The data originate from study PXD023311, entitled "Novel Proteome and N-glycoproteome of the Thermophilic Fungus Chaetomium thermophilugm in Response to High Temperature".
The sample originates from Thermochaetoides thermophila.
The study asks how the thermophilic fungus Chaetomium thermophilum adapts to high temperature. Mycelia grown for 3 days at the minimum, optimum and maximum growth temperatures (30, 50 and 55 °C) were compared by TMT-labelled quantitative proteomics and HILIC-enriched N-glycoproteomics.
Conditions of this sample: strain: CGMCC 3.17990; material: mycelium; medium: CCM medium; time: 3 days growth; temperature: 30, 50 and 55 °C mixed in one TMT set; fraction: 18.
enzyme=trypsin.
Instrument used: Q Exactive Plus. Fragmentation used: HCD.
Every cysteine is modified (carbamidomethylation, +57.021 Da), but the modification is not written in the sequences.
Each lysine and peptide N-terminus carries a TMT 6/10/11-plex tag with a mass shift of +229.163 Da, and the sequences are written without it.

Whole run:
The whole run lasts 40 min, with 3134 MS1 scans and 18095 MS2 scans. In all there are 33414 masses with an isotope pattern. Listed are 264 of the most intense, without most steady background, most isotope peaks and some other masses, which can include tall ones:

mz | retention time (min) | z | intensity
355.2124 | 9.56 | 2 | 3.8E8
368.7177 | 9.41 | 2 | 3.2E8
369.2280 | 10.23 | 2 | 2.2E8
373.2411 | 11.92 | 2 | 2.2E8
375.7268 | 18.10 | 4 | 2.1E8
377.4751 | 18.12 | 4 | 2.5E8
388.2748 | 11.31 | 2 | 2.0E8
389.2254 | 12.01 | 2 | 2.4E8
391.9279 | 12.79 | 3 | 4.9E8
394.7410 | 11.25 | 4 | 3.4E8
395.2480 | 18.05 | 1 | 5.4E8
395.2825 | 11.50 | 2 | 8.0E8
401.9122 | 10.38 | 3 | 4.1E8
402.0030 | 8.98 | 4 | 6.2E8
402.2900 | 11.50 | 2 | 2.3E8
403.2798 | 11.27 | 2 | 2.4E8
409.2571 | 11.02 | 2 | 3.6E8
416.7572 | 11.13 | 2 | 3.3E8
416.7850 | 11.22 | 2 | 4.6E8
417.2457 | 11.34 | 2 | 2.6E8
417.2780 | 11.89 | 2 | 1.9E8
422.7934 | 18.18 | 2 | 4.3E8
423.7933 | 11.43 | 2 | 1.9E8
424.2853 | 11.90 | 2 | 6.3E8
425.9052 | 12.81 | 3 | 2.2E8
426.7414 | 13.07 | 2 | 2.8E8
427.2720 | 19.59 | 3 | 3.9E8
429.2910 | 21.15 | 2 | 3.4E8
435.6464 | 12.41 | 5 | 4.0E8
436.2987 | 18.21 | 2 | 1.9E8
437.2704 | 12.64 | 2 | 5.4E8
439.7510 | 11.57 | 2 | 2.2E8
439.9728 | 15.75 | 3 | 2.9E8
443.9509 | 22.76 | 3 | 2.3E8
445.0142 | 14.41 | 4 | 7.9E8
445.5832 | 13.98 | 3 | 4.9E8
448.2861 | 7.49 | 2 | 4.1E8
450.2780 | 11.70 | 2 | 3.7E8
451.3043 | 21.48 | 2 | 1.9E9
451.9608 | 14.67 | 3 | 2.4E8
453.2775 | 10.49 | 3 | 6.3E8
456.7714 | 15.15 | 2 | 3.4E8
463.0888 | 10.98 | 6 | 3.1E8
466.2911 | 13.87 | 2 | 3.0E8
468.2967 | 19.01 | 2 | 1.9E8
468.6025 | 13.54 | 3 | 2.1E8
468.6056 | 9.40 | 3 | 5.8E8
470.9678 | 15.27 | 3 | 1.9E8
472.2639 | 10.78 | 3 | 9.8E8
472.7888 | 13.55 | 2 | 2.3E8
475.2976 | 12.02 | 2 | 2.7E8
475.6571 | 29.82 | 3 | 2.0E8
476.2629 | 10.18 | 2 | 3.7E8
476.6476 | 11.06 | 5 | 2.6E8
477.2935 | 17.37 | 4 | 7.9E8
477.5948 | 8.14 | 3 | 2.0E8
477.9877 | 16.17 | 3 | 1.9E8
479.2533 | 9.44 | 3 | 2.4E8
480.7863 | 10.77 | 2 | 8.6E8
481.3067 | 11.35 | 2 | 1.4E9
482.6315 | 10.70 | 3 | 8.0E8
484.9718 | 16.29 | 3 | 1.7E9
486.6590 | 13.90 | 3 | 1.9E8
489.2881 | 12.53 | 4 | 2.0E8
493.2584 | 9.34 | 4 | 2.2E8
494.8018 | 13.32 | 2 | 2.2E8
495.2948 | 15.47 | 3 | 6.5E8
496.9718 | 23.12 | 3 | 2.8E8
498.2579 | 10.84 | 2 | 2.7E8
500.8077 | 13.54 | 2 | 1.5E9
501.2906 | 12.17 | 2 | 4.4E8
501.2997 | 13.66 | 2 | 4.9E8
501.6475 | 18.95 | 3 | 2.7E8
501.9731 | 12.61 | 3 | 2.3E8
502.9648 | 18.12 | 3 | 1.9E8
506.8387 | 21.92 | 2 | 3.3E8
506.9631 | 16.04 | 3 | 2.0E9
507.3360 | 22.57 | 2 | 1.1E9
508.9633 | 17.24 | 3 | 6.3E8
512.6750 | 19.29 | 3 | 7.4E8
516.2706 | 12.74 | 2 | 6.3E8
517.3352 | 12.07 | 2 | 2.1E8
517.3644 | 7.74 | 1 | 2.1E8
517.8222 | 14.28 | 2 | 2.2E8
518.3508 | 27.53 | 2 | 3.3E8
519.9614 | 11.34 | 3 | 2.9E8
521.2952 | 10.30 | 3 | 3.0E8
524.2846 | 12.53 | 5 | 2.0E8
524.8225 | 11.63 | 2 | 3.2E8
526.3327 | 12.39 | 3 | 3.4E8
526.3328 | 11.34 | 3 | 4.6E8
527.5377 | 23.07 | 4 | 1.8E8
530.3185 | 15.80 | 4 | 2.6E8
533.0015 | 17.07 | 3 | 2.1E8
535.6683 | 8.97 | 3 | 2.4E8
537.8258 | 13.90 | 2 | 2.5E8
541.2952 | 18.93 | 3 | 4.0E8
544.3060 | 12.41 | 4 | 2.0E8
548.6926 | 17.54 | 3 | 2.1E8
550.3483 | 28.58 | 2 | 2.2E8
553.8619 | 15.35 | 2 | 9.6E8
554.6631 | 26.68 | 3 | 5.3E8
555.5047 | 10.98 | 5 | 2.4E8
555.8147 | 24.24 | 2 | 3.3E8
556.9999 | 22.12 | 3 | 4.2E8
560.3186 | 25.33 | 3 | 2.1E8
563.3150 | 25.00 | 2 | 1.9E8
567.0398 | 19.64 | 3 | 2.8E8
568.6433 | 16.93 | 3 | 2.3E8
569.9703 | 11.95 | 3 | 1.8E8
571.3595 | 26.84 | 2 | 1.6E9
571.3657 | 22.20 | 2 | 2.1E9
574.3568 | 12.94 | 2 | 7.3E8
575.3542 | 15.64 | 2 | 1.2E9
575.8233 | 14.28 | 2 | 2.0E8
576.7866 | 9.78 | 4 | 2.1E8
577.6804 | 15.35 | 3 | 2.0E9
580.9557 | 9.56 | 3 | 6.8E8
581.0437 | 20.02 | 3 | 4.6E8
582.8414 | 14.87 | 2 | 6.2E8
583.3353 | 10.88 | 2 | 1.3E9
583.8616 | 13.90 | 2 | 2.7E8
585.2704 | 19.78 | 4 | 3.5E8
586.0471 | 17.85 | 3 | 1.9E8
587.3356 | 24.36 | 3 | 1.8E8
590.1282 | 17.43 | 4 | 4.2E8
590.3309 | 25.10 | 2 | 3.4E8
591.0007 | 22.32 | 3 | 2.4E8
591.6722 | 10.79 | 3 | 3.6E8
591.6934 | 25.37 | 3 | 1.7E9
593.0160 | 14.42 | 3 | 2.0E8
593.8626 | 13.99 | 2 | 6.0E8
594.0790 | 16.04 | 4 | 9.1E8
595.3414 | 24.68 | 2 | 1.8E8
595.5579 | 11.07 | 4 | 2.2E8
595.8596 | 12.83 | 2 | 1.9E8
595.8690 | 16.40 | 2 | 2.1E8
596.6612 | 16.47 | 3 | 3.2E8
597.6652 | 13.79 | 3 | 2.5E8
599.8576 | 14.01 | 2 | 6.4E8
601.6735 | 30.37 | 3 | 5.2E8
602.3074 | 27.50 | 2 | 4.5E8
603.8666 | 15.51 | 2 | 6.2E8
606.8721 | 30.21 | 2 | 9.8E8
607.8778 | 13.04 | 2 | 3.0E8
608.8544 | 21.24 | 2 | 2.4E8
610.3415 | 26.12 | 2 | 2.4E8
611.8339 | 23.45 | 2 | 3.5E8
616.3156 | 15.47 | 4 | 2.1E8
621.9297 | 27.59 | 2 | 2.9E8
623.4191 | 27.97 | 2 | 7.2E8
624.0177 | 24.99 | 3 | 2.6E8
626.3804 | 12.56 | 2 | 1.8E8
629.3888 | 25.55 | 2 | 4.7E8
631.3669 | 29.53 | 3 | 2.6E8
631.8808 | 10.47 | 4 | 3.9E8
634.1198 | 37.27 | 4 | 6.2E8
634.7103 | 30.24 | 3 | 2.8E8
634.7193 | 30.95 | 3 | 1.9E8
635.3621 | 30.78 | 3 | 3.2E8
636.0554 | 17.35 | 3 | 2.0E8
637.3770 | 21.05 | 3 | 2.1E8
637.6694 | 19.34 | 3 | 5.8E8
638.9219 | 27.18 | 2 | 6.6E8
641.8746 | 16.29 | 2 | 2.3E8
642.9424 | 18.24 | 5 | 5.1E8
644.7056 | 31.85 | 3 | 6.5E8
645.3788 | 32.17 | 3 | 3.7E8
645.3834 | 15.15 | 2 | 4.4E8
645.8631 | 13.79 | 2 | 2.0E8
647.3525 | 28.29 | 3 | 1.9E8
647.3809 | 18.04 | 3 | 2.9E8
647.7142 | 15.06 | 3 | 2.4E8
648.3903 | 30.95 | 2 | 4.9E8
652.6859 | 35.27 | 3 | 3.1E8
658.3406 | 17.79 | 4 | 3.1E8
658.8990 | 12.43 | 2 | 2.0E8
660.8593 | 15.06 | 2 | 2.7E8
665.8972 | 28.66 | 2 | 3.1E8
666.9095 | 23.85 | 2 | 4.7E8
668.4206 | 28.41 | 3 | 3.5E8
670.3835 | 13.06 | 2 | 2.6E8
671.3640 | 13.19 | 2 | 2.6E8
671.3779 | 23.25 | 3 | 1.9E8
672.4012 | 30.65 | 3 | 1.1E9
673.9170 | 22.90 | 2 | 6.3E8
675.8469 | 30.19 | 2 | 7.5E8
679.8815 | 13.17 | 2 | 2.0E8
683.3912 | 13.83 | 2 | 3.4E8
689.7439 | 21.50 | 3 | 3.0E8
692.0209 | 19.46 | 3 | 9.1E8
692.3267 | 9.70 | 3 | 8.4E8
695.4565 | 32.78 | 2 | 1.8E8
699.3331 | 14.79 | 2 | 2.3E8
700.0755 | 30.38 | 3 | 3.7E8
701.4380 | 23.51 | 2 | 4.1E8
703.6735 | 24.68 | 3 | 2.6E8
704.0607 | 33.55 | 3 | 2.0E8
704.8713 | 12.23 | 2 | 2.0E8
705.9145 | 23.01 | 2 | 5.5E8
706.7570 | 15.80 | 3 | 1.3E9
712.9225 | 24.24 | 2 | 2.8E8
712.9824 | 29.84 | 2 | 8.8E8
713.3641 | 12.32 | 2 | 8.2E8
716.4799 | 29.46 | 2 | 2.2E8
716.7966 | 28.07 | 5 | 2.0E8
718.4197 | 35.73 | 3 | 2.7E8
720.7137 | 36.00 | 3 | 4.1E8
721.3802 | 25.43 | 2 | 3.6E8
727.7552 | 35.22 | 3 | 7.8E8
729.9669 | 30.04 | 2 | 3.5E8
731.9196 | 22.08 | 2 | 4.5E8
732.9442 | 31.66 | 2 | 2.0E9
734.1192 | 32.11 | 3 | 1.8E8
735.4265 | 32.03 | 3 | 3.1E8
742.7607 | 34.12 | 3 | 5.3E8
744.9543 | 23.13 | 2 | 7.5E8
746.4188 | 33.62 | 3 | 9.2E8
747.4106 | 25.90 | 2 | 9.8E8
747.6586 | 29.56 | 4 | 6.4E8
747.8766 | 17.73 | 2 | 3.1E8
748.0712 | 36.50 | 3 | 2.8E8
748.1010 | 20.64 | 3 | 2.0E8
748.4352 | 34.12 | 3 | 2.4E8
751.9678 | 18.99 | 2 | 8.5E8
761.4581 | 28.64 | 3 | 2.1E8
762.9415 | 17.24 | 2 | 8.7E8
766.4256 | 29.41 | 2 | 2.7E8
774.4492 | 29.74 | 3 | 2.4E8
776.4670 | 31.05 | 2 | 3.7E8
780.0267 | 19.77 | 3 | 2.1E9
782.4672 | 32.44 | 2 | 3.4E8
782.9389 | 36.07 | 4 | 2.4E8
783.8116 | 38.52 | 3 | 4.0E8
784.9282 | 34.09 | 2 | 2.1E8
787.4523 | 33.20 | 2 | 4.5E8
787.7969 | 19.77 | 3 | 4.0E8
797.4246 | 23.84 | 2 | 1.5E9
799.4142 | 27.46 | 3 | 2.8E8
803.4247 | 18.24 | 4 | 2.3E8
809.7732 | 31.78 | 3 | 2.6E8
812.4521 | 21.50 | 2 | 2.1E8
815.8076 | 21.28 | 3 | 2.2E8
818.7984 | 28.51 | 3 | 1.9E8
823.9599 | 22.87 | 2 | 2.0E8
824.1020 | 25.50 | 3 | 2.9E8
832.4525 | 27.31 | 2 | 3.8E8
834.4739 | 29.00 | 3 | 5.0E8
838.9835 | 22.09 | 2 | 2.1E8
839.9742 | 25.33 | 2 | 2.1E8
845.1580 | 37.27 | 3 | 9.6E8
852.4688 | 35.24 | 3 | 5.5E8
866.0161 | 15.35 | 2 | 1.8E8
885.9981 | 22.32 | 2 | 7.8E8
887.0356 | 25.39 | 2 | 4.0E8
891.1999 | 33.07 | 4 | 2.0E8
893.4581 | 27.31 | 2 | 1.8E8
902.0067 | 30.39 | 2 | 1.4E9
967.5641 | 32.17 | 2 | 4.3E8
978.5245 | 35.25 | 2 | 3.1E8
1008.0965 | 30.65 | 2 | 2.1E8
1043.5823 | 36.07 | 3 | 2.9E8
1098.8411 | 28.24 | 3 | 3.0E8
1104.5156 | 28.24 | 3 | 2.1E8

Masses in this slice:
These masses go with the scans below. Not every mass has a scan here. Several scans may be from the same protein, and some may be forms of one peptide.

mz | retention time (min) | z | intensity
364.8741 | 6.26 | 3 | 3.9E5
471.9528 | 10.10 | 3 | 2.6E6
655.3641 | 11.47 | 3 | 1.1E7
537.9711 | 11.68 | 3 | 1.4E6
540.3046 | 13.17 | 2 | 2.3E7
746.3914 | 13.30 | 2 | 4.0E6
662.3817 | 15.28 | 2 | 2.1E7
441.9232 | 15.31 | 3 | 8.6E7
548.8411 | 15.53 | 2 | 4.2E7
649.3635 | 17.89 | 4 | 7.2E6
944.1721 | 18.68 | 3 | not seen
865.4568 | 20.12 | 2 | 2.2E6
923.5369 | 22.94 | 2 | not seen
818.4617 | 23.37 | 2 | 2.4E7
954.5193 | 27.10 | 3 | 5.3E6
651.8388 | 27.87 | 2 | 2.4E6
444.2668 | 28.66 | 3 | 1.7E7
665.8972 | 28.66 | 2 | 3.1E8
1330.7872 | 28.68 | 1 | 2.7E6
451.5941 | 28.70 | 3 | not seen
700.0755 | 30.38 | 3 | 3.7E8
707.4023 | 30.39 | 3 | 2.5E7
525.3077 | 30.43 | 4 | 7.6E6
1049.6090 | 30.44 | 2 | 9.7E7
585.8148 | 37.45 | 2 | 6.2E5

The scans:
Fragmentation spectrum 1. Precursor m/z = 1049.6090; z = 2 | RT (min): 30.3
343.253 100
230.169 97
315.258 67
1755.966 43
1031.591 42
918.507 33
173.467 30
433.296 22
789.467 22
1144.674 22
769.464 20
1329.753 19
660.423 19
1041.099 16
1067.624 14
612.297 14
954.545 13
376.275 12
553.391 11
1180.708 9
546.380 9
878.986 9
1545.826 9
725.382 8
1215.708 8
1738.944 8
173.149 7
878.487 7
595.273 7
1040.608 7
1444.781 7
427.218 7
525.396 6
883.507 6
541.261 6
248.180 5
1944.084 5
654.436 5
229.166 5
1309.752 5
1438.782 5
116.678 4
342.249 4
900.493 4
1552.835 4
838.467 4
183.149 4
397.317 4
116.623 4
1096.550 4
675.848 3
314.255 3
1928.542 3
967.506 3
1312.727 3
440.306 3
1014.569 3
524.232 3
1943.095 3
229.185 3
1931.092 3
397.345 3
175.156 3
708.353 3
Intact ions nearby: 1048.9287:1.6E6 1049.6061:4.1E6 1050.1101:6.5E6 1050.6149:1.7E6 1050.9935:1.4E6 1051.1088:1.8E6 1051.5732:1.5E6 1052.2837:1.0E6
Interpretation: IPLTDNAIIEENLGK [confident, 99%]
Identified fragments: 376.275 = y_1, 433.296 = y_2, 546.380 = y_3, 660.423 = y_4, 789.467 = y_5, 918.507 = y_6, 1031.591 = y_7, 1144.674 = y_8, 1215.708 = y_9, 1329.753 = y_10, 1444.781 = y_11, 1545.826 = y_12, 1755.966 = y_14, 878.487 = y_14++, 343.253 = b_1, 440.306 = b_2, 553.391 = b_3, 654.436 = b_4, 769.464 = b_5, 883.507 = b_6, 954.545 = b_7, 1067.624 = b_8, 1180.708 = b_9, 1309.752 = b_10, 1552.835 = b_12, 900.493 = y_6-H2O, 1014.569 = y_7-NH3, 1312.727 = y_10-NH3, 1738.944 = y_14-NH3, 315.258 = a_1, 525.396 = a_3, 1040.608 = precursor-H2O++, 1041.099 = precursor-NH3++, 427.218 = internal PLTD, 541.261 = internal PLTDN, 612.297 = internal PLTDNA, 230.169 = tag ion, 878.986 = y_14++ M+1

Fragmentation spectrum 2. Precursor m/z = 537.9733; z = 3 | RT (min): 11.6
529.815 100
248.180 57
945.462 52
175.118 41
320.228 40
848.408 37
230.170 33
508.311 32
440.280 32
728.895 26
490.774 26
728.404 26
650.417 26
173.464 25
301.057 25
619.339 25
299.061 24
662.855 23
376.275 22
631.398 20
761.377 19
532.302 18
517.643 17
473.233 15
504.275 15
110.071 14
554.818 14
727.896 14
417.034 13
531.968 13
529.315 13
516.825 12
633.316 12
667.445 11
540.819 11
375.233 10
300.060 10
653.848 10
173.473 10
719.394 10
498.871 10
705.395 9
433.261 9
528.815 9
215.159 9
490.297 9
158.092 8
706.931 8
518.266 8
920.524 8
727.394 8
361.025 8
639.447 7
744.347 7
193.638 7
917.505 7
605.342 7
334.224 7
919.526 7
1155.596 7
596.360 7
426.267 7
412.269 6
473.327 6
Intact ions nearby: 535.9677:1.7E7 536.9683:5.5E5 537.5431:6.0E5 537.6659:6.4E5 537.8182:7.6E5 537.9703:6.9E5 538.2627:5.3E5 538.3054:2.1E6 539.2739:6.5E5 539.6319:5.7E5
Interpretation: RAPLPSQEESLR [confident, 99%]
Identified fragments: 175.118 = y_1, 375.233 = y_3, 504.275 = y_4, 633.316 = y_5, 761.377 = y_6, 848.408 = y_7, 945.462 = y_8, 473.233 = y_8++, 1155.596 = y_10, 193.638 = b_1++, 667.445 = b_4, 334.224 = b_4++, 426.267 = b_6++, 490.297 = b_7++, 554.818 = b_8++, 619.339 = b_9++, 662.855 = b_10++, 719.394 = b_11++, 158.092 = y_1-NH3, 744.347 = y_6-NH3, 440.280 = b_2-NH3, 650.417 = b_4-NH3, 653.848 = b_10-H2O++, 639.447 = a_4, 531.968 = precursor-H2O+++, 230.170 = tag ion, 532.302 = precursor-H2O+++ M+1

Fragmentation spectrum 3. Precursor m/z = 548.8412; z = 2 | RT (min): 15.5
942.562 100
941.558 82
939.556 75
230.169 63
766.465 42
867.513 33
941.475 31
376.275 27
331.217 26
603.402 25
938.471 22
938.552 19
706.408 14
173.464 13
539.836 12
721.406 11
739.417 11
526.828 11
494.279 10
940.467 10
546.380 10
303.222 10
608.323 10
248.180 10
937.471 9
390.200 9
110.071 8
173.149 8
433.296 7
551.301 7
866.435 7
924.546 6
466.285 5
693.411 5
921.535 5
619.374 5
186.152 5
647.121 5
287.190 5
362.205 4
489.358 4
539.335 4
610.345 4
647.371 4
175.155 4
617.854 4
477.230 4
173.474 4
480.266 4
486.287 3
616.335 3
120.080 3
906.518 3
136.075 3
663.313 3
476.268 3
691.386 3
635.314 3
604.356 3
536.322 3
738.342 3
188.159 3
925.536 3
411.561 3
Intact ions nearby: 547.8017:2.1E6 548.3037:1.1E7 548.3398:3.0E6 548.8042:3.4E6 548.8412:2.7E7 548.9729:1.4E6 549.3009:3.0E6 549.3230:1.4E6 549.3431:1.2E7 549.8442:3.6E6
Interpretation: not identified

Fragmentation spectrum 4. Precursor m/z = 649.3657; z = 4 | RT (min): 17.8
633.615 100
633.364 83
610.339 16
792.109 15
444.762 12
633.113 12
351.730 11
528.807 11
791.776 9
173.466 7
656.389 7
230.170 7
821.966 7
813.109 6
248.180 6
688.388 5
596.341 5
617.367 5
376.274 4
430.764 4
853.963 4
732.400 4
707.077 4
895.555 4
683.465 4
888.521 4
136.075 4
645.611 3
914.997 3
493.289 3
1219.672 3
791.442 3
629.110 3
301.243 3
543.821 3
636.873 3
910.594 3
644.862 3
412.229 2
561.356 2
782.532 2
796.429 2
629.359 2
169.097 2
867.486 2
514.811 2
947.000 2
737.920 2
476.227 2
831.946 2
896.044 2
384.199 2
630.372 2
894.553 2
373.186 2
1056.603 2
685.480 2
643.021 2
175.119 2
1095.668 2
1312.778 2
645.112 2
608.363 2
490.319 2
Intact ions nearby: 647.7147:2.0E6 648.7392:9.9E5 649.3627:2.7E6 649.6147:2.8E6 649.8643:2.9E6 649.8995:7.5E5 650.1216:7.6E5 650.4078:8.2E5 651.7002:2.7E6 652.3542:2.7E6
Interpretation: KDGEPAYPFQAVKPM[+15.9949]GR [confident, 99%]
Identified fragments: 175.119 = y_1, 476.227 = y_4, 688.388 = y_10++, 853.963 = y_13++, 947.000 = y_15++, 351.730 = b_2++, 888.521 = b_4, 444.762 = b_4++, 493.289 = b_5++, 1056.603 = b_6, 528.807 = b_6++, 1219.672 = b_7, 610.339 = b_7++, 732.400 = b_9++, 796.429 = b_10++, 831.946 = b_11++, 707.077 = b_13+++, 412.229 = y_4-CH4SO, 656.389 = y_10-CH4SO++, 821.966 = y_13-CH4SO++, 914.997 = y_15-CH4SO++, 633.364 = precursor-CH4SO++++, 644.862 = precursor-H2O++++, 645.112 = precursor-NH3++++, 373.186 = internal PFQ, 136.075 = Y immonium, 230.170 = tag ion, 633.615 = precursor-CH4SO++++ M+1

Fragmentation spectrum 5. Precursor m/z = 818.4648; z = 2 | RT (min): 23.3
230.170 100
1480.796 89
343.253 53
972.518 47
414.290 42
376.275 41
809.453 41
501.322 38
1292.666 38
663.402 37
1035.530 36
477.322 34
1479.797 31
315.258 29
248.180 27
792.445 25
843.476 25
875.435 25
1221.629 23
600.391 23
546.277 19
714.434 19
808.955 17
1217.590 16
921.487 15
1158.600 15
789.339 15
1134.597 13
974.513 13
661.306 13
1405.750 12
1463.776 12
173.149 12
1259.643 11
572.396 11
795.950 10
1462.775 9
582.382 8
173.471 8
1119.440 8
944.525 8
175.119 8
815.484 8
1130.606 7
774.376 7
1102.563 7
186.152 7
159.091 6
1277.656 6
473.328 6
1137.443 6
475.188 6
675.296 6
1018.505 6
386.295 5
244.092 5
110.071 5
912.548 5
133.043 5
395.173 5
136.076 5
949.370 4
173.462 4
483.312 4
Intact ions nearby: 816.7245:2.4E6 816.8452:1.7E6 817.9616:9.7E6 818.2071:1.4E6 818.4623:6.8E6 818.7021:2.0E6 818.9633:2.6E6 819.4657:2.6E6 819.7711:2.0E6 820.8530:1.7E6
Interpretation: LASVNEEWTK as its M+1 isotope [confident, 99%]
Identified fragments: 376.275 = y_1, 477.322 = y_2, 663.402 = y_3, 792.445 = y_4, 921.487 = y_5, 1035.530 = y_6, 1134.597 = y_7, 1221.629 = y_8, 1292.666 = y_9, 343.253 = b_1, 414.290 = b_2, 501.322 = b_3, 600.391 = b_4, 714.434 = b_5, 843.476 = b_6, 972.518 = b_7, 1158.600 = b_8, 1259.643 = b_9, 1018.505 = y_6-NH3, 483.312 = b_3-H2O, 582.382 = b_4-H2O, 315.258 = a_1, 386.295 = a_2, 473.328 = a_3, 572.396 = a_4, 815.484 = a_6, 944.525 = a_7, 1130.606 = a_8, 808.955 = precursor-H2O++, 809.453 = precursor-NH3++, 244.092 = internal NE, 159.091 = W immonium, 230.170 = tag ion

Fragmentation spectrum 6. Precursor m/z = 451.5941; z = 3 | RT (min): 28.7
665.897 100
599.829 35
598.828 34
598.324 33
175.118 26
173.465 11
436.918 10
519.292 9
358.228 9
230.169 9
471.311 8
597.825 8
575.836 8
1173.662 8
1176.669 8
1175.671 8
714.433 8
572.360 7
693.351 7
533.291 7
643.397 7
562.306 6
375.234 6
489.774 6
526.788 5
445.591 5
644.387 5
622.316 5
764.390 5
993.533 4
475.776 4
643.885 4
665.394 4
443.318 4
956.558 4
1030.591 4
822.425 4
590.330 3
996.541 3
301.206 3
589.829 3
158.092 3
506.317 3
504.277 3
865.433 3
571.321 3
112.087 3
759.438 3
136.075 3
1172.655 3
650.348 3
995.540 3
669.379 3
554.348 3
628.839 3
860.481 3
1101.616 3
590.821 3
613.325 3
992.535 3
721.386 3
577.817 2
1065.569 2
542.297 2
Interpretation: AGLTAAIESLR plus a sodium ion in place of a proton (+21.982 Da), site not determined [probable, 90%]
Identified fragments: 175.118 = y_1, 375.234 = y_3, 995.540 = y_9, 526.788 = y_10++, 301.206 = b_1, 358.228 = b_2, 471.311 = b_3, 572.360 = b_4, 643.397 = b_5, 714.433 = b_6, 1065.569 = b_9, 158.092 = y_1-NH3, 622.316 = y_5-NH3, 693.351 = y_6-NH3, 764.390 = y_7-NH3, 865.433 = y_8-NH3, 554.348 = b_4-H2O, 443.318 = a_3, 445.591 = precursor-H2O+++, 112.087 = R-NH3 immonium, 230.169 = tag ion, 996.541 = y_9 M+1

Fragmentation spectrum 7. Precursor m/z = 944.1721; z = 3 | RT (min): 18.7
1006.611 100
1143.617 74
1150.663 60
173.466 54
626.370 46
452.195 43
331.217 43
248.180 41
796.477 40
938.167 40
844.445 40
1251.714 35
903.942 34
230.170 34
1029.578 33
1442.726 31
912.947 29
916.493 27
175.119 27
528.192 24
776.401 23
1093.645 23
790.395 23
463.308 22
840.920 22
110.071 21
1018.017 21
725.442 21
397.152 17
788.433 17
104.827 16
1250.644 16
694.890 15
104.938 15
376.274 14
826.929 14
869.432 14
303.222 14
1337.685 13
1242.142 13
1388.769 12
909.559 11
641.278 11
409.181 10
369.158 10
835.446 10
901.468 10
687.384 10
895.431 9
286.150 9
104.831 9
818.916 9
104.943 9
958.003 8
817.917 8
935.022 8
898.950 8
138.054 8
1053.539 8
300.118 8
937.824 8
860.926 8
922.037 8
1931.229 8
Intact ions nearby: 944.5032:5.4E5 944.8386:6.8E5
Interpretation: TPTTGTQLNPSDHTGSPIAVYSK [confident, 99%]
Identified fragments: 376.274 = y_1, 463.308 = y_2, 626.370 = y_3, 725.442 = y_4, 796.477 = y_5, 909.559 = y_6, 1006.611 = y_7, 1093.645 = y_8, 1150.663 = y_9, 1251.714 = y_10, 1388.769 = y_11, 694.890 = y_11++, 844.445 = y_14++, 901.468 = y_15++, 958.003 = y_16++, 1250.644 = y_22++, 331.217 = b_1, 687.384 = b_5, 788.433 = b_6, 916.493 = b_7, 1029.578 = b_8, 1143.617 = b_9, 1442.726 = b_12, 790.395 = b_13++, 840.920 = b_14++, 869.432 = b_15++, 912.947 = b_16++, 1018.017 = b_18++, 1053.539 = b_19++, 835.446 = y_14-H2O++, 1242.142 = y_22-NH3++, 860.926 = b_15-NH3++, 903.942 = b_16-H2O++, 303.222 = a_1, 938.167 = precursor-H2O+++, 300.118 = internal PSD, 110.071 = H immonium, 230.170 = tag ion

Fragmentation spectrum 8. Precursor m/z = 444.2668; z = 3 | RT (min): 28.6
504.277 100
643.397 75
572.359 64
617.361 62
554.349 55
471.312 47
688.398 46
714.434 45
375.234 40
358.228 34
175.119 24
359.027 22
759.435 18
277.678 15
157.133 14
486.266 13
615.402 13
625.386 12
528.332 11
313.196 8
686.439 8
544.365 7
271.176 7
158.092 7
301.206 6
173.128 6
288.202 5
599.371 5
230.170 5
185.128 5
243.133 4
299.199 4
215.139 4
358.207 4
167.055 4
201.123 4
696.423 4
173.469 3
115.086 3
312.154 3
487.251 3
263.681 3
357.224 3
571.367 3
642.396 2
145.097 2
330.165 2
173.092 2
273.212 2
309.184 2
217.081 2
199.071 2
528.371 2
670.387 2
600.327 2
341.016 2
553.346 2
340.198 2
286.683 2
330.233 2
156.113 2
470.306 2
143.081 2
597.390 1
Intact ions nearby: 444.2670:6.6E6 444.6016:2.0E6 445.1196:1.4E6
Against scan 6, this peptide measures about 21.98 Da lighter. Recurring here: scan 6's b_1, b_2, b_3, b_4, b_5, b_6, y_1 and y_3.
Interpretation: AGLTAAIESLR [confident, 99%]
Identified fragments: 175.119 = y_1, 288.202 = y_2, 375.234 = y_3, 504.277 = y_4, 617.361 = y_5, 309.184 = y_5++, 688.398 = y_6, 759.435 = y_7, 301.206 = b_1, 358.228 = b_2, 471.312 = b_3, 572.359 = b_4, 643.397 = b_5, 714.434 = b_6, 158.092 = y_1-NH3, 271.176 = y_2-NH3, 357.224 = y_3-H2O, 358.207 = y_3-NH3, 486.266 = y_4-H2O, 487.251 = y_4-NH3, 670.387 = y_6-H2O, 554.349 = b_4-H2O, 625.386 = b_5-H2O, 696.423 = b_6-H2O, 273.212 = a_1, 330.233 = a_2, 544.365 = a_4, 615.402 = a_5, 686.439 = a_6, 115.086 = internal AA-CO, 143.081 = internal AA, 145.097 = internal TA-CO, 157.133 = internal AI-CO, 173.092 = internal TA, 173.128 = internal SL-CO, 185.128 = internal AI, 199.071 = internal ES-H2O, 201.123 = internal SL, 215.139 = internal LT, 217.081 = internal ES, 243.133 = internal IE, 312.154 = internal IES-H2O, 330.165 = internal IES, 230.170 = tag ion

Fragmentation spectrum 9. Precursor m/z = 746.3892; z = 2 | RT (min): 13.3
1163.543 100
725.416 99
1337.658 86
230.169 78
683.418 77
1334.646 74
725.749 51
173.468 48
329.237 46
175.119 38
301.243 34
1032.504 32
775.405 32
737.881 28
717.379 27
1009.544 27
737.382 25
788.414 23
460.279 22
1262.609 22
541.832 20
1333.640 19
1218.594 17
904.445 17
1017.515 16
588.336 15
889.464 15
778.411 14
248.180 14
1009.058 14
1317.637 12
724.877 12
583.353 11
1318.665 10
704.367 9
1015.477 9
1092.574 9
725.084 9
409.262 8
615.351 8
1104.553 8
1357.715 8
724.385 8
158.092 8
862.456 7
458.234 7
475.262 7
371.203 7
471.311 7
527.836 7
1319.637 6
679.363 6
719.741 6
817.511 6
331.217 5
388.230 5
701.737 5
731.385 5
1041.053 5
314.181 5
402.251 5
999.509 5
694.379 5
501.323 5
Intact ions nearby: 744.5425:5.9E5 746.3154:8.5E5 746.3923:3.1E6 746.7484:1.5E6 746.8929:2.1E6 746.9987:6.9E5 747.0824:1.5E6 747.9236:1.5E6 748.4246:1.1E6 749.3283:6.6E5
Interpretation: VMQEATQSGGVR [confident, 99%]
Identified fragments: 175.119 = y_1, 388.230 = y_4, 475.262 = y_5, 704.367 = y_7, 775.405 = y_8, 904.445 = y_9, 1032.504 = y_10, 1163.543 = y_11, 329.237 = b_1, 460.279 = b_2, 588.336 = b_3, 717.379 = b_4, 788.414 = b_5, 889.464 = b_6, 1017.515 = b_7, 1104.553 = b_8, 1218.594 = b_10, 158.092 = y_1-NH3, 314.181 = y_3-NH3, 371.203 = y_4-NH3, 458.234 = y_5-NH3, 1015.477 = y_10-NH3, 999.509 = b_7-H2O, 301.243 = a_1, 737.382 = precursor-H2O++, 737.881 = precursor-NH3++, 230.169 = tag ion

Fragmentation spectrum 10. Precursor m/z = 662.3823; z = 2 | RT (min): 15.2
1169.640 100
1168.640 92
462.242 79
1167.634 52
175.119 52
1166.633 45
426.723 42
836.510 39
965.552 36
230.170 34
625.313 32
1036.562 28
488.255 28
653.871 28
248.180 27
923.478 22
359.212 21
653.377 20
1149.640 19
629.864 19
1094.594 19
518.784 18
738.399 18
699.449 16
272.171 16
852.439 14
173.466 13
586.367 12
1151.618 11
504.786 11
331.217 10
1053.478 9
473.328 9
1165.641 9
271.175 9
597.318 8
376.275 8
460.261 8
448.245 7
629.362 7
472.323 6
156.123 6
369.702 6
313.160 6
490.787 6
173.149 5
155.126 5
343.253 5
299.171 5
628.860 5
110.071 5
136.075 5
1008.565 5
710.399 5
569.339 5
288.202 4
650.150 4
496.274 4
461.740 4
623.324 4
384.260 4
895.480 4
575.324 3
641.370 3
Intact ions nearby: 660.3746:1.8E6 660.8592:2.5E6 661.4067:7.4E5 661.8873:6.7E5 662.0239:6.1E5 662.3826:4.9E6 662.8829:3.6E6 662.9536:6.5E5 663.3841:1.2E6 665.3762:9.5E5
Interpretation: EEHINALIR [confident, 99%]
Identified fragments: 175.119 = y_1, 288.202 = y_2, 472.323 = y_4, 586.367 = y_5, 699.449 = y_6, 836.510 = y_7, 965.552 = y_8, 359.212 = b_1, 488.255 = b_2, 625.313 = b_3, 738.399 = b_4, 369.702 = b_4++, 852.439 = b_5, 426.723 = b_5++, 923.478 = b_6, 462.242 = b_6++, 1036.562 = b_7, 518.784 = b_7++, 1149.640 = b_8, 575.324 = b_8++, 271.175 = y_2-NH3, 384.260 = y_3-NH3, 569.339 = y_5-NH3, 331.217 = a_1, 460.261 = a_2, 597.318 = a_3, 710.399 = a_4, 895.480 = a_6, 1008.565 = a_7, 653.377 = precursor-H2O++, 653.871 = precursor-NH3++, 299.171 = internal INA, 110.071 = H immonium, 230.170 = tag ion

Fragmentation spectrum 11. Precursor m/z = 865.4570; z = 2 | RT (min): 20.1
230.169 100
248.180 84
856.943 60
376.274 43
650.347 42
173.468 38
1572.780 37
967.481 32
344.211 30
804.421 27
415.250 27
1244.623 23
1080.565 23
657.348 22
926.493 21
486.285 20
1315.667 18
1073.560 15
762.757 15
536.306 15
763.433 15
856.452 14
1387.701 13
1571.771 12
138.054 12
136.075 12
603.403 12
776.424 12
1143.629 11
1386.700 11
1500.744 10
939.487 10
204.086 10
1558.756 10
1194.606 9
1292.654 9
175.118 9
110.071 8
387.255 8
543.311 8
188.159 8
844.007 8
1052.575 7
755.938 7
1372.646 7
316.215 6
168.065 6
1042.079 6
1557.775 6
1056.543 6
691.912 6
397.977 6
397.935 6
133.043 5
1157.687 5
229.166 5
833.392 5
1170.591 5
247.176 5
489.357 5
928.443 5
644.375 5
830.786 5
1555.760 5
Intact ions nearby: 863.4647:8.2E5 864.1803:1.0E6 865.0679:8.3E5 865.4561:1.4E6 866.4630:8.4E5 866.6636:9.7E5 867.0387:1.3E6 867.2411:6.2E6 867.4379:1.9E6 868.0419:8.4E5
Interpretation: NAAGNFYINCK [confident, 99%]
Identified fragments: 376.274 = y_1, 536.306 = y_2, 650.347 = y_3, 763.433 = y_4, 926.493 = y_5, 1073.560 = y_6, 1244.623 = y_8, 1315.667 = y_9, 1386.700 = y_10, 344.211 = b_1, 415.250 = b_2, 486.285 = b_3, 543.311 = b_4, 657.348 = b_5, 804.421 = b_6, 967.481 = b_7, 1080.565 = b_8, 1194.606 = b_9, 1056.543 = y_6-NH3, 1170.591 = y_7-NH3, 316.215 = a_1, 387.255 = a_2, 776.424 = a_6, 939.487 = a_7, 1052.575 = a_8, 856.452 = precursor-H2O++, 856.943 = precursor-NH3++, 133.043 = C(cam) immonium, 136.075 = Y immonium, 230.169 = tag ion, 1387.701 = y_10 M+1

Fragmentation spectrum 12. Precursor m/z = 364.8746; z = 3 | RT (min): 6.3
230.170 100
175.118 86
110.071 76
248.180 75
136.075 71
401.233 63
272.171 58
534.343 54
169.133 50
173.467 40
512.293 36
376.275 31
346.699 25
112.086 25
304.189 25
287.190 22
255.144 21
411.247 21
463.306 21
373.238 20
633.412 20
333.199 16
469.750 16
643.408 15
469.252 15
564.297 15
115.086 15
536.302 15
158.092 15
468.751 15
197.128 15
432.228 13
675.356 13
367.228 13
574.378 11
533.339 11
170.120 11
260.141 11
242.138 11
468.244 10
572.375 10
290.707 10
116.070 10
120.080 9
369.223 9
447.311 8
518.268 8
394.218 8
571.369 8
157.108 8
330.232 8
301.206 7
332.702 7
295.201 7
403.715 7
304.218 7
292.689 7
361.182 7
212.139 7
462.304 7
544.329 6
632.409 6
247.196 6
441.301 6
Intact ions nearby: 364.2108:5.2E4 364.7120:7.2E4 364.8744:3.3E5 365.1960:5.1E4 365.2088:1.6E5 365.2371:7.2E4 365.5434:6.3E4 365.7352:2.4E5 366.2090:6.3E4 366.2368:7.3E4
Interpretation: GNYTRPR [probable, 95%]
Identified fragments: 175.118 = y_1, 272.171 = y_2, 403.715 = y_6++, 287.190 = b_1, 401.233 = b_2, 564.297 = b_3, 157.108 = y_1-H2O, 158.092 = y_1-NH3, 255.144 = y_2-NH3, 411.247 = y_3-NH3, 512.293 = y_4-NH3, 675.356 = y_5-NH3, 373.238 = a_2, 536.302 = a_3, 518.268 = internal YTRP, 112.086 = R-NH3 immonium, 136.075 = Y immonium, 230.170 = tag ion

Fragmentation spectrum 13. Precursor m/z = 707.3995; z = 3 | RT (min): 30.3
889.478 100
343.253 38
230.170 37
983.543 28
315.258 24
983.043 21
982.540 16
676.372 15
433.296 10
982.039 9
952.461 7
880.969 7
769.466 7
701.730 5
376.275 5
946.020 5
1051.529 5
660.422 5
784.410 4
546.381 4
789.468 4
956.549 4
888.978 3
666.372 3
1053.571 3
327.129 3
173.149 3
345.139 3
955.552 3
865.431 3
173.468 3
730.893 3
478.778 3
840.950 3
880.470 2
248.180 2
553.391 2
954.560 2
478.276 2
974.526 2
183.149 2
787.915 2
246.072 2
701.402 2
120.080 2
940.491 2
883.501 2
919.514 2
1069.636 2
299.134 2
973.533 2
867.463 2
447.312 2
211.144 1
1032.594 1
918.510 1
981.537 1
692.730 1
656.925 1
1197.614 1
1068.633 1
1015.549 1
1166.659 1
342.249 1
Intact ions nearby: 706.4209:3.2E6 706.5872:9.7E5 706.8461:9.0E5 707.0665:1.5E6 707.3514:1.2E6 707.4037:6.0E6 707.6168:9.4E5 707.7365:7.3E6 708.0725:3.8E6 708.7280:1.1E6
Against scan 1, this peptide measures about 21.97 Da heavier. The peaks in common include scan 1's b_3, b_5, b_6, y_1, y_2, y_3, y_4 and y_5. Moved by the same mass, divided by the ion's charge: scan 1's y_6 to 940.491, y_7 to 1053.571, y_8 to 1166.659, y_14++ to 889.478.
Interpretation: IPLTDNAIIEENLGK + a sodium ion in place of a proton (+21.982 Da) (site open) [probable, 90%]
Identified fragments: 376.275 = y_1, 433.296 = y_2, 546.381 = y_3, 660.422 = y_4, 789.468 = y_5, 940.491 = y_6, 1053.571 = y_7, 1166.659 = y_8, 676.372 = y_10++, 784.410 = y_12++, 840.950 = y_13++, 889.478 = y_14++, 343.253 = b_1, 553.391 = b_3, 769.466 = b_5, 883.501 = b_6, 880.470 = y_14-H2O++, 880.969 = y_14-NH3++, 315.258 = a_1, 701.402 = precursor-H2O+++, 701.730 = precursor-NH3+++, 183.149 = internal PL-CO, 211.144 = internal PL, 230.170 = tag ion

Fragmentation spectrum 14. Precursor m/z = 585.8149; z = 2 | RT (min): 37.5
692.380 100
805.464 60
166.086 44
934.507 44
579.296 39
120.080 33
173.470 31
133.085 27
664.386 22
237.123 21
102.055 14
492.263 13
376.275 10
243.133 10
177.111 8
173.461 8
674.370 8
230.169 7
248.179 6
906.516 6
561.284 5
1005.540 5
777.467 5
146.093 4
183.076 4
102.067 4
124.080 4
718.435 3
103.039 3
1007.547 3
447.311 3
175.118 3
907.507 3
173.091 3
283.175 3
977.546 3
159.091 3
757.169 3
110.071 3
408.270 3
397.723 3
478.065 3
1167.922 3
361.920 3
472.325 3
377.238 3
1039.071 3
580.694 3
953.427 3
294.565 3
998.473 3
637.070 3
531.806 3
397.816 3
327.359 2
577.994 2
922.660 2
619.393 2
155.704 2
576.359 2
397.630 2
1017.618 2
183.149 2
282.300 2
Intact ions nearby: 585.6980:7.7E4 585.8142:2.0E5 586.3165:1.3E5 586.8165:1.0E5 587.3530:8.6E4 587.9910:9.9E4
Interpretation: FDSILEAF [confident, 99%]
Identified fragments: 166.086 = y_1, 237.123 = y_2, 377.238 = b_1, 492.263 = b_2, 579.296 = b_3, 692.380 = b_4, 805.464 = b_5, 934.507 = b_6, 1005.540 = b_7, 561.284 = b_3-H2O, 674.370 = b_4-H2O, 664.386 = a_4, 777.467 = a_5, 906.516 = a_6, 977.546 = a_7, 243.133 = internal LE, 102.055 = E immonium, 120.080 = F immonium, 230.169 = tag ion

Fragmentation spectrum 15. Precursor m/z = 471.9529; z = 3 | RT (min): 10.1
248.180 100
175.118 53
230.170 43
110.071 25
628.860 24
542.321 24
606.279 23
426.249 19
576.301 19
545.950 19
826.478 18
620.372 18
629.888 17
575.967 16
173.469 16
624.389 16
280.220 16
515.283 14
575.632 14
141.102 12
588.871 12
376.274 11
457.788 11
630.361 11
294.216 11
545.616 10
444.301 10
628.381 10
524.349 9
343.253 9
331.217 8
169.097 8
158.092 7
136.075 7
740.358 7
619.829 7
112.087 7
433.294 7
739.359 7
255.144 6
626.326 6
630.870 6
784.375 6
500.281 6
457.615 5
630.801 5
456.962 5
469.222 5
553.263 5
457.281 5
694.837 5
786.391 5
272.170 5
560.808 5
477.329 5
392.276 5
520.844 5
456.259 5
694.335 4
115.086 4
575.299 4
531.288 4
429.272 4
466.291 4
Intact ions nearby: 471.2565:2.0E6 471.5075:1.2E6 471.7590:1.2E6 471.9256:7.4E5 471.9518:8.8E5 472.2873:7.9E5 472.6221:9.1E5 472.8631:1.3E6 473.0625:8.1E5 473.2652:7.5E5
Interpretation: TPEKPIDR [possible, 55%]; or something unlisted [possible, 45%]
Identified fragments: 175.118 = y_1, 500.281 = y_4, 429.272 = y_5++, 542.321 = y_7++, 331.217 = b_1, 457.788 = b_4++, 620.372 = b_7++, 158.092 = y_1-NH3, 112.087 = R-NH3 immonium, 230.170 = tag ion

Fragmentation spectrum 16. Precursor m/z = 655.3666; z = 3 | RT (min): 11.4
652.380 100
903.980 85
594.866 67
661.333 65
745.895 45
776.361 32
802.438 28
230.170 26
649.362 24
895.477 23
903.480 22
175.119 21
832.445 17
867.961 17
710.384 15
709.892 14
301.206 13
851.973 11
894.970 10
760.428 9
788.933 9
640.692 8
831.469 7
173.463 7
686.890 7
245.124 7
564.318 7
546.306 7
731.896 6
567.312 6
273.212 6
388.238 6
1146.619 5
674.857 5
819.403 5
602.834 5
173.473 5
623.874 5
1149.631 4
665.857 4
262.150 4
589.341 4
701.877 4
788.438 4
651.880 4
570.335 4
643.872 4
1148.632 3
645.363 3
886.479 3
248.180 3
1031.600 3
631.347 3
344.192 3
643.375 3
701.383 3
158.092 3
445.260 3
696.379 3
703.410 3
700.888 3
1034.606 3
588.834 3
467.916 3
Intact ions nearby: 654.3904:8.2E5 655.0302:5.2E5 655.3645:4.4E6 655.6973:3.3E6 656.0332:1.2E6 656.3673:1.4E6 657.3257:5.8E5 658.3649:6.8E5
Interpretation: ASGTN[+0.9840]DKAGSAAIVSR [confident, 99%]
Identified fragments: 175.119 = y_1, 262.150 = y_2, 703.410 = y_7, 760.428 = y_8, 831.469 = y_9, 594.866 = y_10++, 652.380 = y_11++, 709.892 = y_12++, 788.933 = y_14++, 832.445 = y_15++, 301.206 = b_1, 388.238 = b_2, 445.260 = b_3, 546.306 = b_4, 661.333 = b_5, 776.361 = b_6, 567.312 = b_7++, 602.834 = b_8++, 631.347 = b_9++, 674.857 = b_10++, 710.384 = b_11++, 745.895 = b_12++, 802.438 = b_13++, 851.973 = b_14++, 158.092 = y_1-NH3, 245.124 = y_2-NH3, 344.192 = y_3-NH3, 643.375 = y_11-H2O++, 643.872 = y_11-NH3++, 700.888 = y_12-H2O++, 665.857 = b_10-H2O++, 886.479 = b_15-H2O++, 273.212 = a_1, 649.362 = precursor-H2O+++, 230.170 = tag ion, 701.383 = y_12-H2O++ M+1

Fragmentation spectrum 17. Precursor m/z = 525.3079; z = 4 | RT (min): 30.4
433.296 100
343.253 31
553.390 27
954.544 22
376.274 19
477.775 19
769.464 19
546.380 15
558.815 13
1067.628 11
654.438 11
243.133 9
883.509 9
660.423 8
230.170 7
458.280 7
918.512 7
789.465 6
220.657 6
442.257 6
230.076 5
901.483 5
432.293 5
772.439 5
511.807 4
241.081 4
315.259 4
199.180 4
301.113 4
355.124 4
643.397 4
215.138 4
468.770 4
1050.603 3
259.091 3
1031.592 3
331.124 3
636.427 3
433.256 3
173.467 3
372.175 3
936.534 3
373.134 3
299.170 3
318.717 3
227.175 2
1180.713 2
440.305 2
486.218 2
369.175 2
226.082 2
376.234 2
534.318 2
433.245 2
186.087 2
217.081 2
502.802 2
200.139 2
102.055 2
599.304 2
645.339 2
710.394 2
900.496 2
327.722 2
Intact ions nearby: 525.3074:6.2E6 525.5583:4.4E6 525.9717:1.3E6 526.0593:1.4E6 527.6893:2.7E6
Same neutral mass as scan 1, in a different charge state and at about the same time. Recurring here: that scan's b_9, y_1, y_2, y_3, y_4, y_5, y_6 and y_7.
Interpretation: IPLTDNAIIEENLGK [confident, 99%]
Identified fragments: 376.274 = y_1, 433.296 = y_2, 546.380 = y_3, 660.423 = y_4, 789.465 = y_5, 918.512 = y_6, 1031.592 = y_7, 343.253 = b_1, 440.305 = b_2, 553.390 = b_3, 654.438 = b_4, 769.464 = b_5, 883.509 = b_6, 954.544 = b_7, 1067.628 = b_8, 1180.713 = b_9, 643.397 = y_4-NH3, 772.439 = y_5-NH3, 900.496 = y_6-H2O, 901.483 = y_6-NH3, 636.427 = b_4-H2O, 936.534 = b_7-H2O, 1050.603 = b_8-NH3, 315.259 = a_1, 186.087 = internal NA, 199.180 = internal II-CO, 215.138 = internal LT, 217.081 = internal TD, 227.175 = internal II, 230.076 = internal DN, 241.081 = internal EE-H2O, 243.133 = internal IE, 259.091 = internal EE, 299.170 = internal NAI, 301.113 = internal DNA, 331.124 = internal TDN, 355.124 = internal EEN-H2O, 372.175 = internal IEE, 373.134 = internal EEN, 486.218 = internal IEEN, 102.055 = E immonium, 230.170 = tag ion

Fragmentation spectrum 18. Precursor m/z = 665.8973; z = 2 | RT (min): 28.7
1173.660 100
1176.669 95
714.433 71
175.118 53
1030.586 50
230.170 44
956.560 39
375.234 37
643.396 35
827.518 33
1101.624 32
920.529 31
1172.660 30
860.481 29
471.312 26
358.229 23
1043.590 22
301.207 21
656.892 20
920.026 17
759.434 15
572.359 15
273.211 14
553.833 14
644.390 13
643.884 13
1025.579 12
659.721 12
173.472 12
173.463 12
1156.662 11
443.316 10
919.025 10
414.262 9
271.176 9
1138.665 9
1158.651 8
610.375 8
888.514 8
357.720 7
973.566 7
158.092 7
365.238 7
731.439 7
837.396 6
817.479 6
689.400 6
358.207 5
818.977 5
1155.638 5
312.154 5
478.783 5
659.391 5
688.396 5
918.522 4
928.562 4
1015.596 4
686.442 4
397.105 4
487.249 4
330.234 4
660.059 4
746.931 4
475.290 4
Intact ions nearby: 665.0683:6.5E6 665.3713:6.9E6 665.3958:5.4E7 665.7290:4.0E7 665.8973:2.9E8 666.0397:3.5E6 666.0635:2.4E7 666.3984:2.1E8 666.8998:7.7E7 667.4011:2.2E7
The same neutral mass as scan 8, in a different charge state and at about the same time. The peaks in common include scan 8's b_3, b_4, b_5, b_6, y_1, y_3, y_6 and y_7.
Interpretation: AGLTAAIESLR [confident, 99%]
Identified fragments: 175.118 = y_1, 375.234 = y_3, 688.396 = y_6, 759.434 = y_7, 860.481 = y_8, 973.566 = y_9, 1030.586 = y_10, 301.207 = b_1, 358.229 = b_2, 471.312 = b_3, 572.359 = b_4, 643.396 = b_5, 714.433 = b_6, 827.518 = b_7, 956.560 = b_8, 1043.590 = b_9, 158.092 = y_1-NH3, 271.176 = y_2-NH3, 358.207 = y_3-NH3, 487.249 = y_4-NH3, 1025.579 = b_9-H2O, 1138.665 = b_10-H2O, 273.211 = a_1, 330.234 = a_2, 443.316 = a_3, 686.442 = a_6, 928.562 = a_8, 1015.596 = a_9, 656.892 = precursor-H2O++, 230.170 = tag ion

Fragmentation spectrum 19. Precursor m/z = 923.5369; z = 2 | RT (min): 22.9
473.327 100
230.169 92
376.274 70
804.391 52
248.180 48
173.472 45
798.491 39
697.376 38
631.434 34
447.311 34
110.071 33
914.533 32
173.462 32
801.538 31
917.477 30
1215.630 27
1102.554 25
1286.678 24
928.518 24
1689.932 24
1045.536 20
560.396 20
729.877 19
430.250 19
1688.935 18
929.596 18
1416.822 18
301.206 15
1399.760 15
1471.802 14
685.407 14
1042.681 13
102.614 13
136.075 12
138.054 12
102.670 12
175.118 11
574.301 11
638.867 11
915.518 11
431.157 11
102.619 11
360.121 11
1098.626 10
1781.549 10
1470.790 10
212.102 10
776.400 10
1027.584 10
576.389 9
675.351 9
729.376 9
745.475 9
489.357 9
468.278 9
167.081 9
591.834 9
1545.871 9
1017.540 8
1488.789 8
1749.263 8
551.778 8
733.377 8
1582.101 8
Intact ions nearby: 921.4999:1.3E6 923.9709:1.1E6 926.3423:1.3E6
Interpretation: AESGTEIQGIALAK [confident, 99%]
Identified fragments: 376.274 = y_1, 447.311 = y_2, 560.396 = y_3, 631.434 = y_4, 801.538 = y_6, 929.596 = y_7, 1042.681 = y_8, 1416.822 = y_12, 1545.871 = y_13, 301.206 = b_1, 430.250 = b_2, 574.301 = b_4, 675.351 = b_5, 804.391 = b_6, 917.477 = b_7, 1045.536 = b_8, 1102.554 = b_9, 1215.630 = b_10, 1286.678 = b_11, 1399.760 = b_12, 1470.790 = b_13, 776.400 = a_6, 1017.540 = a_8, 914.533 = precursor-H2O++, 230.169 = tag ion, 1471.802 = b_13 M+1

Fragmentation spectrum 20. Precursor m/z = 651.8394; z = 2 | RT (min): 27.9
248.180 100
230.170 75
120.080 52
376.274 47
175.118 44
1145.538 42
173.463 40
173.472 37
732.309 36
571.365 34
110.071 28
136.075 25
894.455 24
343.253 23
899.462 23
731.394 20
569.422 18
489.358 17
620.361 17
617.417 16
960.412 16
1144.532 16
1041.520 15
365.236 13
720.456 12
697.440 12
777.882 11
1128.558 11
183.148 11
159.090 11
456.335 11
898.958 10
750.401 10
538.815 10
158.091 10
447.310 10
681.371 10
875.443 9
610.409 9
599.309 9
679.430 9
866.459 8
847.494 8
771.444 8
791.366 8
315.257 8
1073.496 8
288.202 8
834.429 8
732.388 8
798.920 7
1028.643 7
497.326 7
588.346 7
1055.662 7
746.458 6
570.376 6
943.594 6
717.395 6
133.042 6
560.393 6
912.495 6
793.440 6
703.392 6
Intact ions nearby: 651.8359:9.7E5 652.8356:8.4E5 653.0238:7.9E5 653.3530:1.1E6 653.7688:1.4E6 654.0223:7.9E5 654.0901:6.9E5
Interpretation: LLDCYFSR [confident, 99%]
Identified fragments: 175.118 = y_1, 732.309 = y_5, 960.412 = y_7, 343.253 = b_1, 456.335 = b_2, 571.365 = b_3, 731.394 = b_4, 894.455 = b_5, 1041.520 = b_6, 1128.558 = b_7, 158.091 = y_1-NH3, 315.257 = a_1, 866.459 = a_5, 120.080 = F immonium, 133.042 = C(cam) immonium, 136.075 = Y immonium, 230.170 = tag ion

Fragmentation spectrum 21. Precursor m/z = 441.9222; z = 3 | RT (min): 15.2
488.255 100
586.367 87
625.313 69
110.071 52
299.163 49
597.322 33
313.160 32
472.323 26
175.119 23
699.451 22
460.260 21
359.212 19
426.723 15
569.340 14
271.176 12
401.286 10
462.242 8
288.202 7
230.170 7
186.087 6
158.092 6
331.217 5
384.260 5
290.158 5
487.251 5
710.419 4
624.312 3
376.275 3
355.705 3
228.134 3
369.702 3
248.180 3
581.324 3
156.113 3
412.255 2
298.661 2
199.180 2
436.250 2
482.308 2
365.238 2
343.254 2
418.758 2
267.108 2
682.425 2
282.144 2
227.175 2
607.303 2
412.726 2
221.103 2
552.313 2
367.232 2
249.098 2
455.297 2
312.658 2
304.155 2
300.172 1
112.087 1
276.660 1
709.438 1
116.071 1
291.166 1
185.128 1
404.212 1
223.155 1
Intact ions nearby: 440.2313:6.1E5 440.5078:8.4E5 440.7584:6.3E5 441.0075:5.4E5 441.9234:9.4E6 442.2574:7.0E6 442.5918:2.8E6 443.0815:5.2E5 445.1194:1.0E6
Same neutral mass as scan 10, at another charge and at about the same time. Recurring here: scan 10's b_4++, b_5++, b_6++, y_1, y_2, y_4, y_5 and y_6.
Interpretation: EEHINALIR [confident, 99%]
Identified fragments: 175.119 = y_1, 288.202 = y_2, 401.286 = y_3, 472.323 = y_4, 586.367 = y_5, 699.451 = y_6, 418.758 = y_7++, 359.212 = b_1, 488.255 = b_2, 625.313 = b_3, 313.160 = b_3++, 369.702 = b_4++, 426.723 = b_5++, 462.242 = b_6++, 158.092 = y_1-NH3, 271.176 = y_2-NH3, 384.260 = y_3-NH3, 455.297 = y_4-NH3, 569.340 = y_5-NH3, 682.425 = y_6-NH3, 607.303 = b_3-H2O, 304.155 = b_3-H2O++, 331.217 = a_1, 460.260 = a_2, 597.322 = a_3, 436.250 = precursor-NH3+++, 185.128 = internal AL, 186.087 = internal NA, 199.180 = internal LI-CO, 227.175 = internal LI, 228.134 = internal IN, 249.098 = internal EH-H2O, 267.108 = internal EH, 412.255 = internal INAL, 110.071 = H immonium, 112.087 = R-NH3 immonium, 230.170 = tag ion

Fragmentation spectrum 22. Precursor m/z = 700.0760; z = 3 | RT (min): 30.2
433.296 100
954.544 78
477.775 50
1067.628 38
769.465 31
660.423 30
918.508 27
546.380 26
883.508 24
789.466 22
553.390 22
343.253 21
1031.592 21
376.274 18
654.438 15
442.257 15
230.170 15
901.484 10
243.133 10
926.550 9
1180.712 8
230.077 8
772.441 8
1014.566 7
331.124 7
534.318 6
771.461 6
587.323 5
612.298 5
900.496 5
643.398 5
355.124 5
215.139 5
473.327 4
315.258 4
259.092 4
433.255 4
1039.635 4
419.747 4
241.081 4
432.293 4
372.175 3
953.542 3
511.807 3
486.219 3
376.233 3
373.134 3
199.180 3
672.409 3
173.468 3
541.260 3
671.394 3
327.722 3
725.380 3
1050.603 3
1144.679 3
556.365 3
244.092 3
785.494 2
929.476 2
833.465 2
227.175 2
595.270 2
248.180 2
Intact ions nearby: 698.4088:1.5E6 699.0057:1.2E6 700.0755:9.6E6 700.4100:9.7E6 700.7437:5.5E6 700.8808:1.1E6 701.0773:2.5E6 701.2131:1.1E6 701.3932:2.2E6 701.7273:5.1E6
Same neutral mass as scan 1, in a different charge state and at about the same time. Shared peaks include scan 1's y_1, y_2, y_3, y_4, y_5, y_6, y_7 and y_8.
Interpretation: IPLTDNAIIEENLGK [confident, 99%]
Identified fragments: 376.274 = y_1, 433.296 = y_2, 546.380 = y_3, 660.423 = y_4, 789.466 = y_5, 918.508 = y_6, 1031.592 = y_7, 1144.679 = y_8, 343.253 = b_1, 553.390 = b_3, 654.438 = b_4, 769.465 = b_5, 883.508 = b_6, 954.544 = b_7, 1067.628 = b_8, 1180.712 = b_9, 643.398 = y_4-NH3, 771.461 = y_5-H2O, 772.441 = y_5-NH3, 900.496 = y_6-H2O, 901.484 = y_6-NH3, 1014.566 = y_7-NH3, 1050.603 = b_8-NH3, 315.258 = a_1, 926.550 = a_7, 1039.635 = a_8, 199.180 = internal II-CO, 215.139 = internal LT, 227.175 = internal II, 230.077 = internal DN, 241.081 = internal EE-H2O, 243.133 = internal IE, 244.092 = internal EN, 259.092 = internal EE, 331.124 = internal TDN, 355.124 = internal EEN-H2O, 372.175 = internal IEE, 373.134 = internal EEN, 486.219 = internal IEEN, 541.260 = internal PLTDN, 612.298 = internal PLTDNA, 230.170 = tag ion

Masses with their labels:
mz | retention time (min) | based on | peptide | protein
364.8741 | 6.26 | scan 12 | GNYTRPR | Polyadenylation factor subunit 2 (G0SHB8)
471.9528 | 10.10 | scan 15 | TPEKPIDR (uncertain) | HECT-type E3 ubiquitin transferase (G0RY44), if the peptide is right
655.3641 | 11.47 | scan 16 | ASGTN[+0.9840]DKAGSAAIVSR | L-glutamate gamma-semialdehyde dehydrogenase (G0SEX2)
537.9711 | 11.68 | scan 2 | RAPLPSQEESLR | Polyadenylation factor subunit 2 (G0SHB8)
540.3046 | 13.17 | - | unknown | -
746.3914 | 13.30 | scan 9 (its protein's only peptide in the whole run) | VMQEATQSGGVR | Proteasome subunit alpha type (G0S1K1) (rests on one peptide)
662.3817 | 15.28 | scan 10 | EEHINALIR | 60S ribosomal protein l7-like protein (G0SFL0)
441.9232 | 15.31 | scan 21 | EEHINALIR | 60S ribosomal protein l7-like protein (G0SFL0)
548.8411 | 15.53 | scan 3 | unknown | -
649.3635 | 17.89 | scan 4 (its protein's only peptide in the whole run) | KDGEPAYPFQAVKPM[+15.9949]GR | Mitochondrial genome maintenance protein MGM101 (G0S960) (rests on one peptide)
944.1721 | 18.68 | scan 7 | TPTTGTQLNPSDHTGSPIAVYSK | L-glutamate gamma-semialdehyde dehydrogenase (G0SEX2)
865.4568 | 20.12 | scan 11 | NAAGNFYINCK | L-glutamate gamma-semialdehyde dehydrogenase (G0SEX2)
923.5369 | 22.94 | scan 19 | AESGTEIQGIALAK | HECT-type E3 ubiquitin transferase (G0RY44)
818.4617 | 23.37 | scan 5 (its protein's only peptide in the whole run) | LASVNEEWTK as its M+1 isotope | Short chain dehydrogenase-like protein (G0S1U4) (rests on one peptide)
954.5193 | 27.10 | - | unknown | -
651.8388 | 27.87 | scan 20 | LLDCYFSR | HECT-type E3 ubiquitin transferase (G0RY44)
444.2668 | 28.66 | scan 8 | AGLTAAIESLR | L-glutamate gamma-semialdehyde dehydrogenase (G0SEX2)
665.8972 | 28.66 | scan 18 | AGLTAAIESLR | L-glutamate gamma-semialdehyde dehydrogenase (G0SEX2)
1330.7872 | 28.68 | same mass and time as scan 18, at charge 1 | AGLTAAIESLR | L-glutamate gamma-semialdehyde dehydrogenase (G0SEX2)
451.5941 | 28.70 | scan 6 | AGLTAAIESLR and a sodium ion in place of a proton (+21.982 Da), position not fixed by the fragments | L-glutamate gamma-semialdehyde dehydrogenase (G0SEX2)
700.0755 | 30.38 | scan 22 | IPLTDNAIIEENLGK | 60S ribosomal protein l7-like protein (G0SFL0)
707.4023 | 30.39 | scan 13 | IPLTDNAIIEENLGK + a sodium ion in place of a proton (+21.982 Da) (site open) | 60S ribosomal protein l7-like protein (G0SFL0)
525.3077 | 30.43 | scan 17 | IPLTDNAIIEENLGK | 60S ribosomal protein l7-like protein (G0SFL0)
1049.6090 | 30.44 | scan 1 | IPLTDNAIIEENLGK | 60S ribosomal protein l7-like protein (G0SFL0)
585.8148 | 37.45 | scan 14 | FDSILEAF | HECT-type E3 ubiquitin transferase (G0RY44)

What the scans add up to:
- Scans 1, 10, 13, 17, 21 and 22: 2 peptides of 60S ribosomal protein l7-like protein (CTHT_0071220, G0SFL0, Chaetomium thermophilum). These scans cover residues 167-181 and 238-246 of its 249 residues.
- Scans 2 and 12: 2 peptides of Polyadenylation factor subunit 2 (CTHT_0069460, G0SHB8, Chaetomium thermophilum). These scans cover residues 645-656 and 662-668 of its 668 residues.
- Scans 6, 7, 8, 11, 16 and 18: 4 peptides of L-glutamate gamma-semialdehyde dehydrogenase (CTHT_0060010, G0SEX2, Chaetomium thermophilum). These scans cover residues 29-39, 57-79, 490-500 and 516-531 of its 1051 residues.
- Scans 14, 19 and 20: 3 peptides of HECT-type E3 ubiquitin transferase (CTHT_0005350, G0RY44, Chaetomium thermophilum). These scans cover residues 63-70, 3461-3474 and 3784-3791 of its 4034 residues. Scan 15 may belong here too.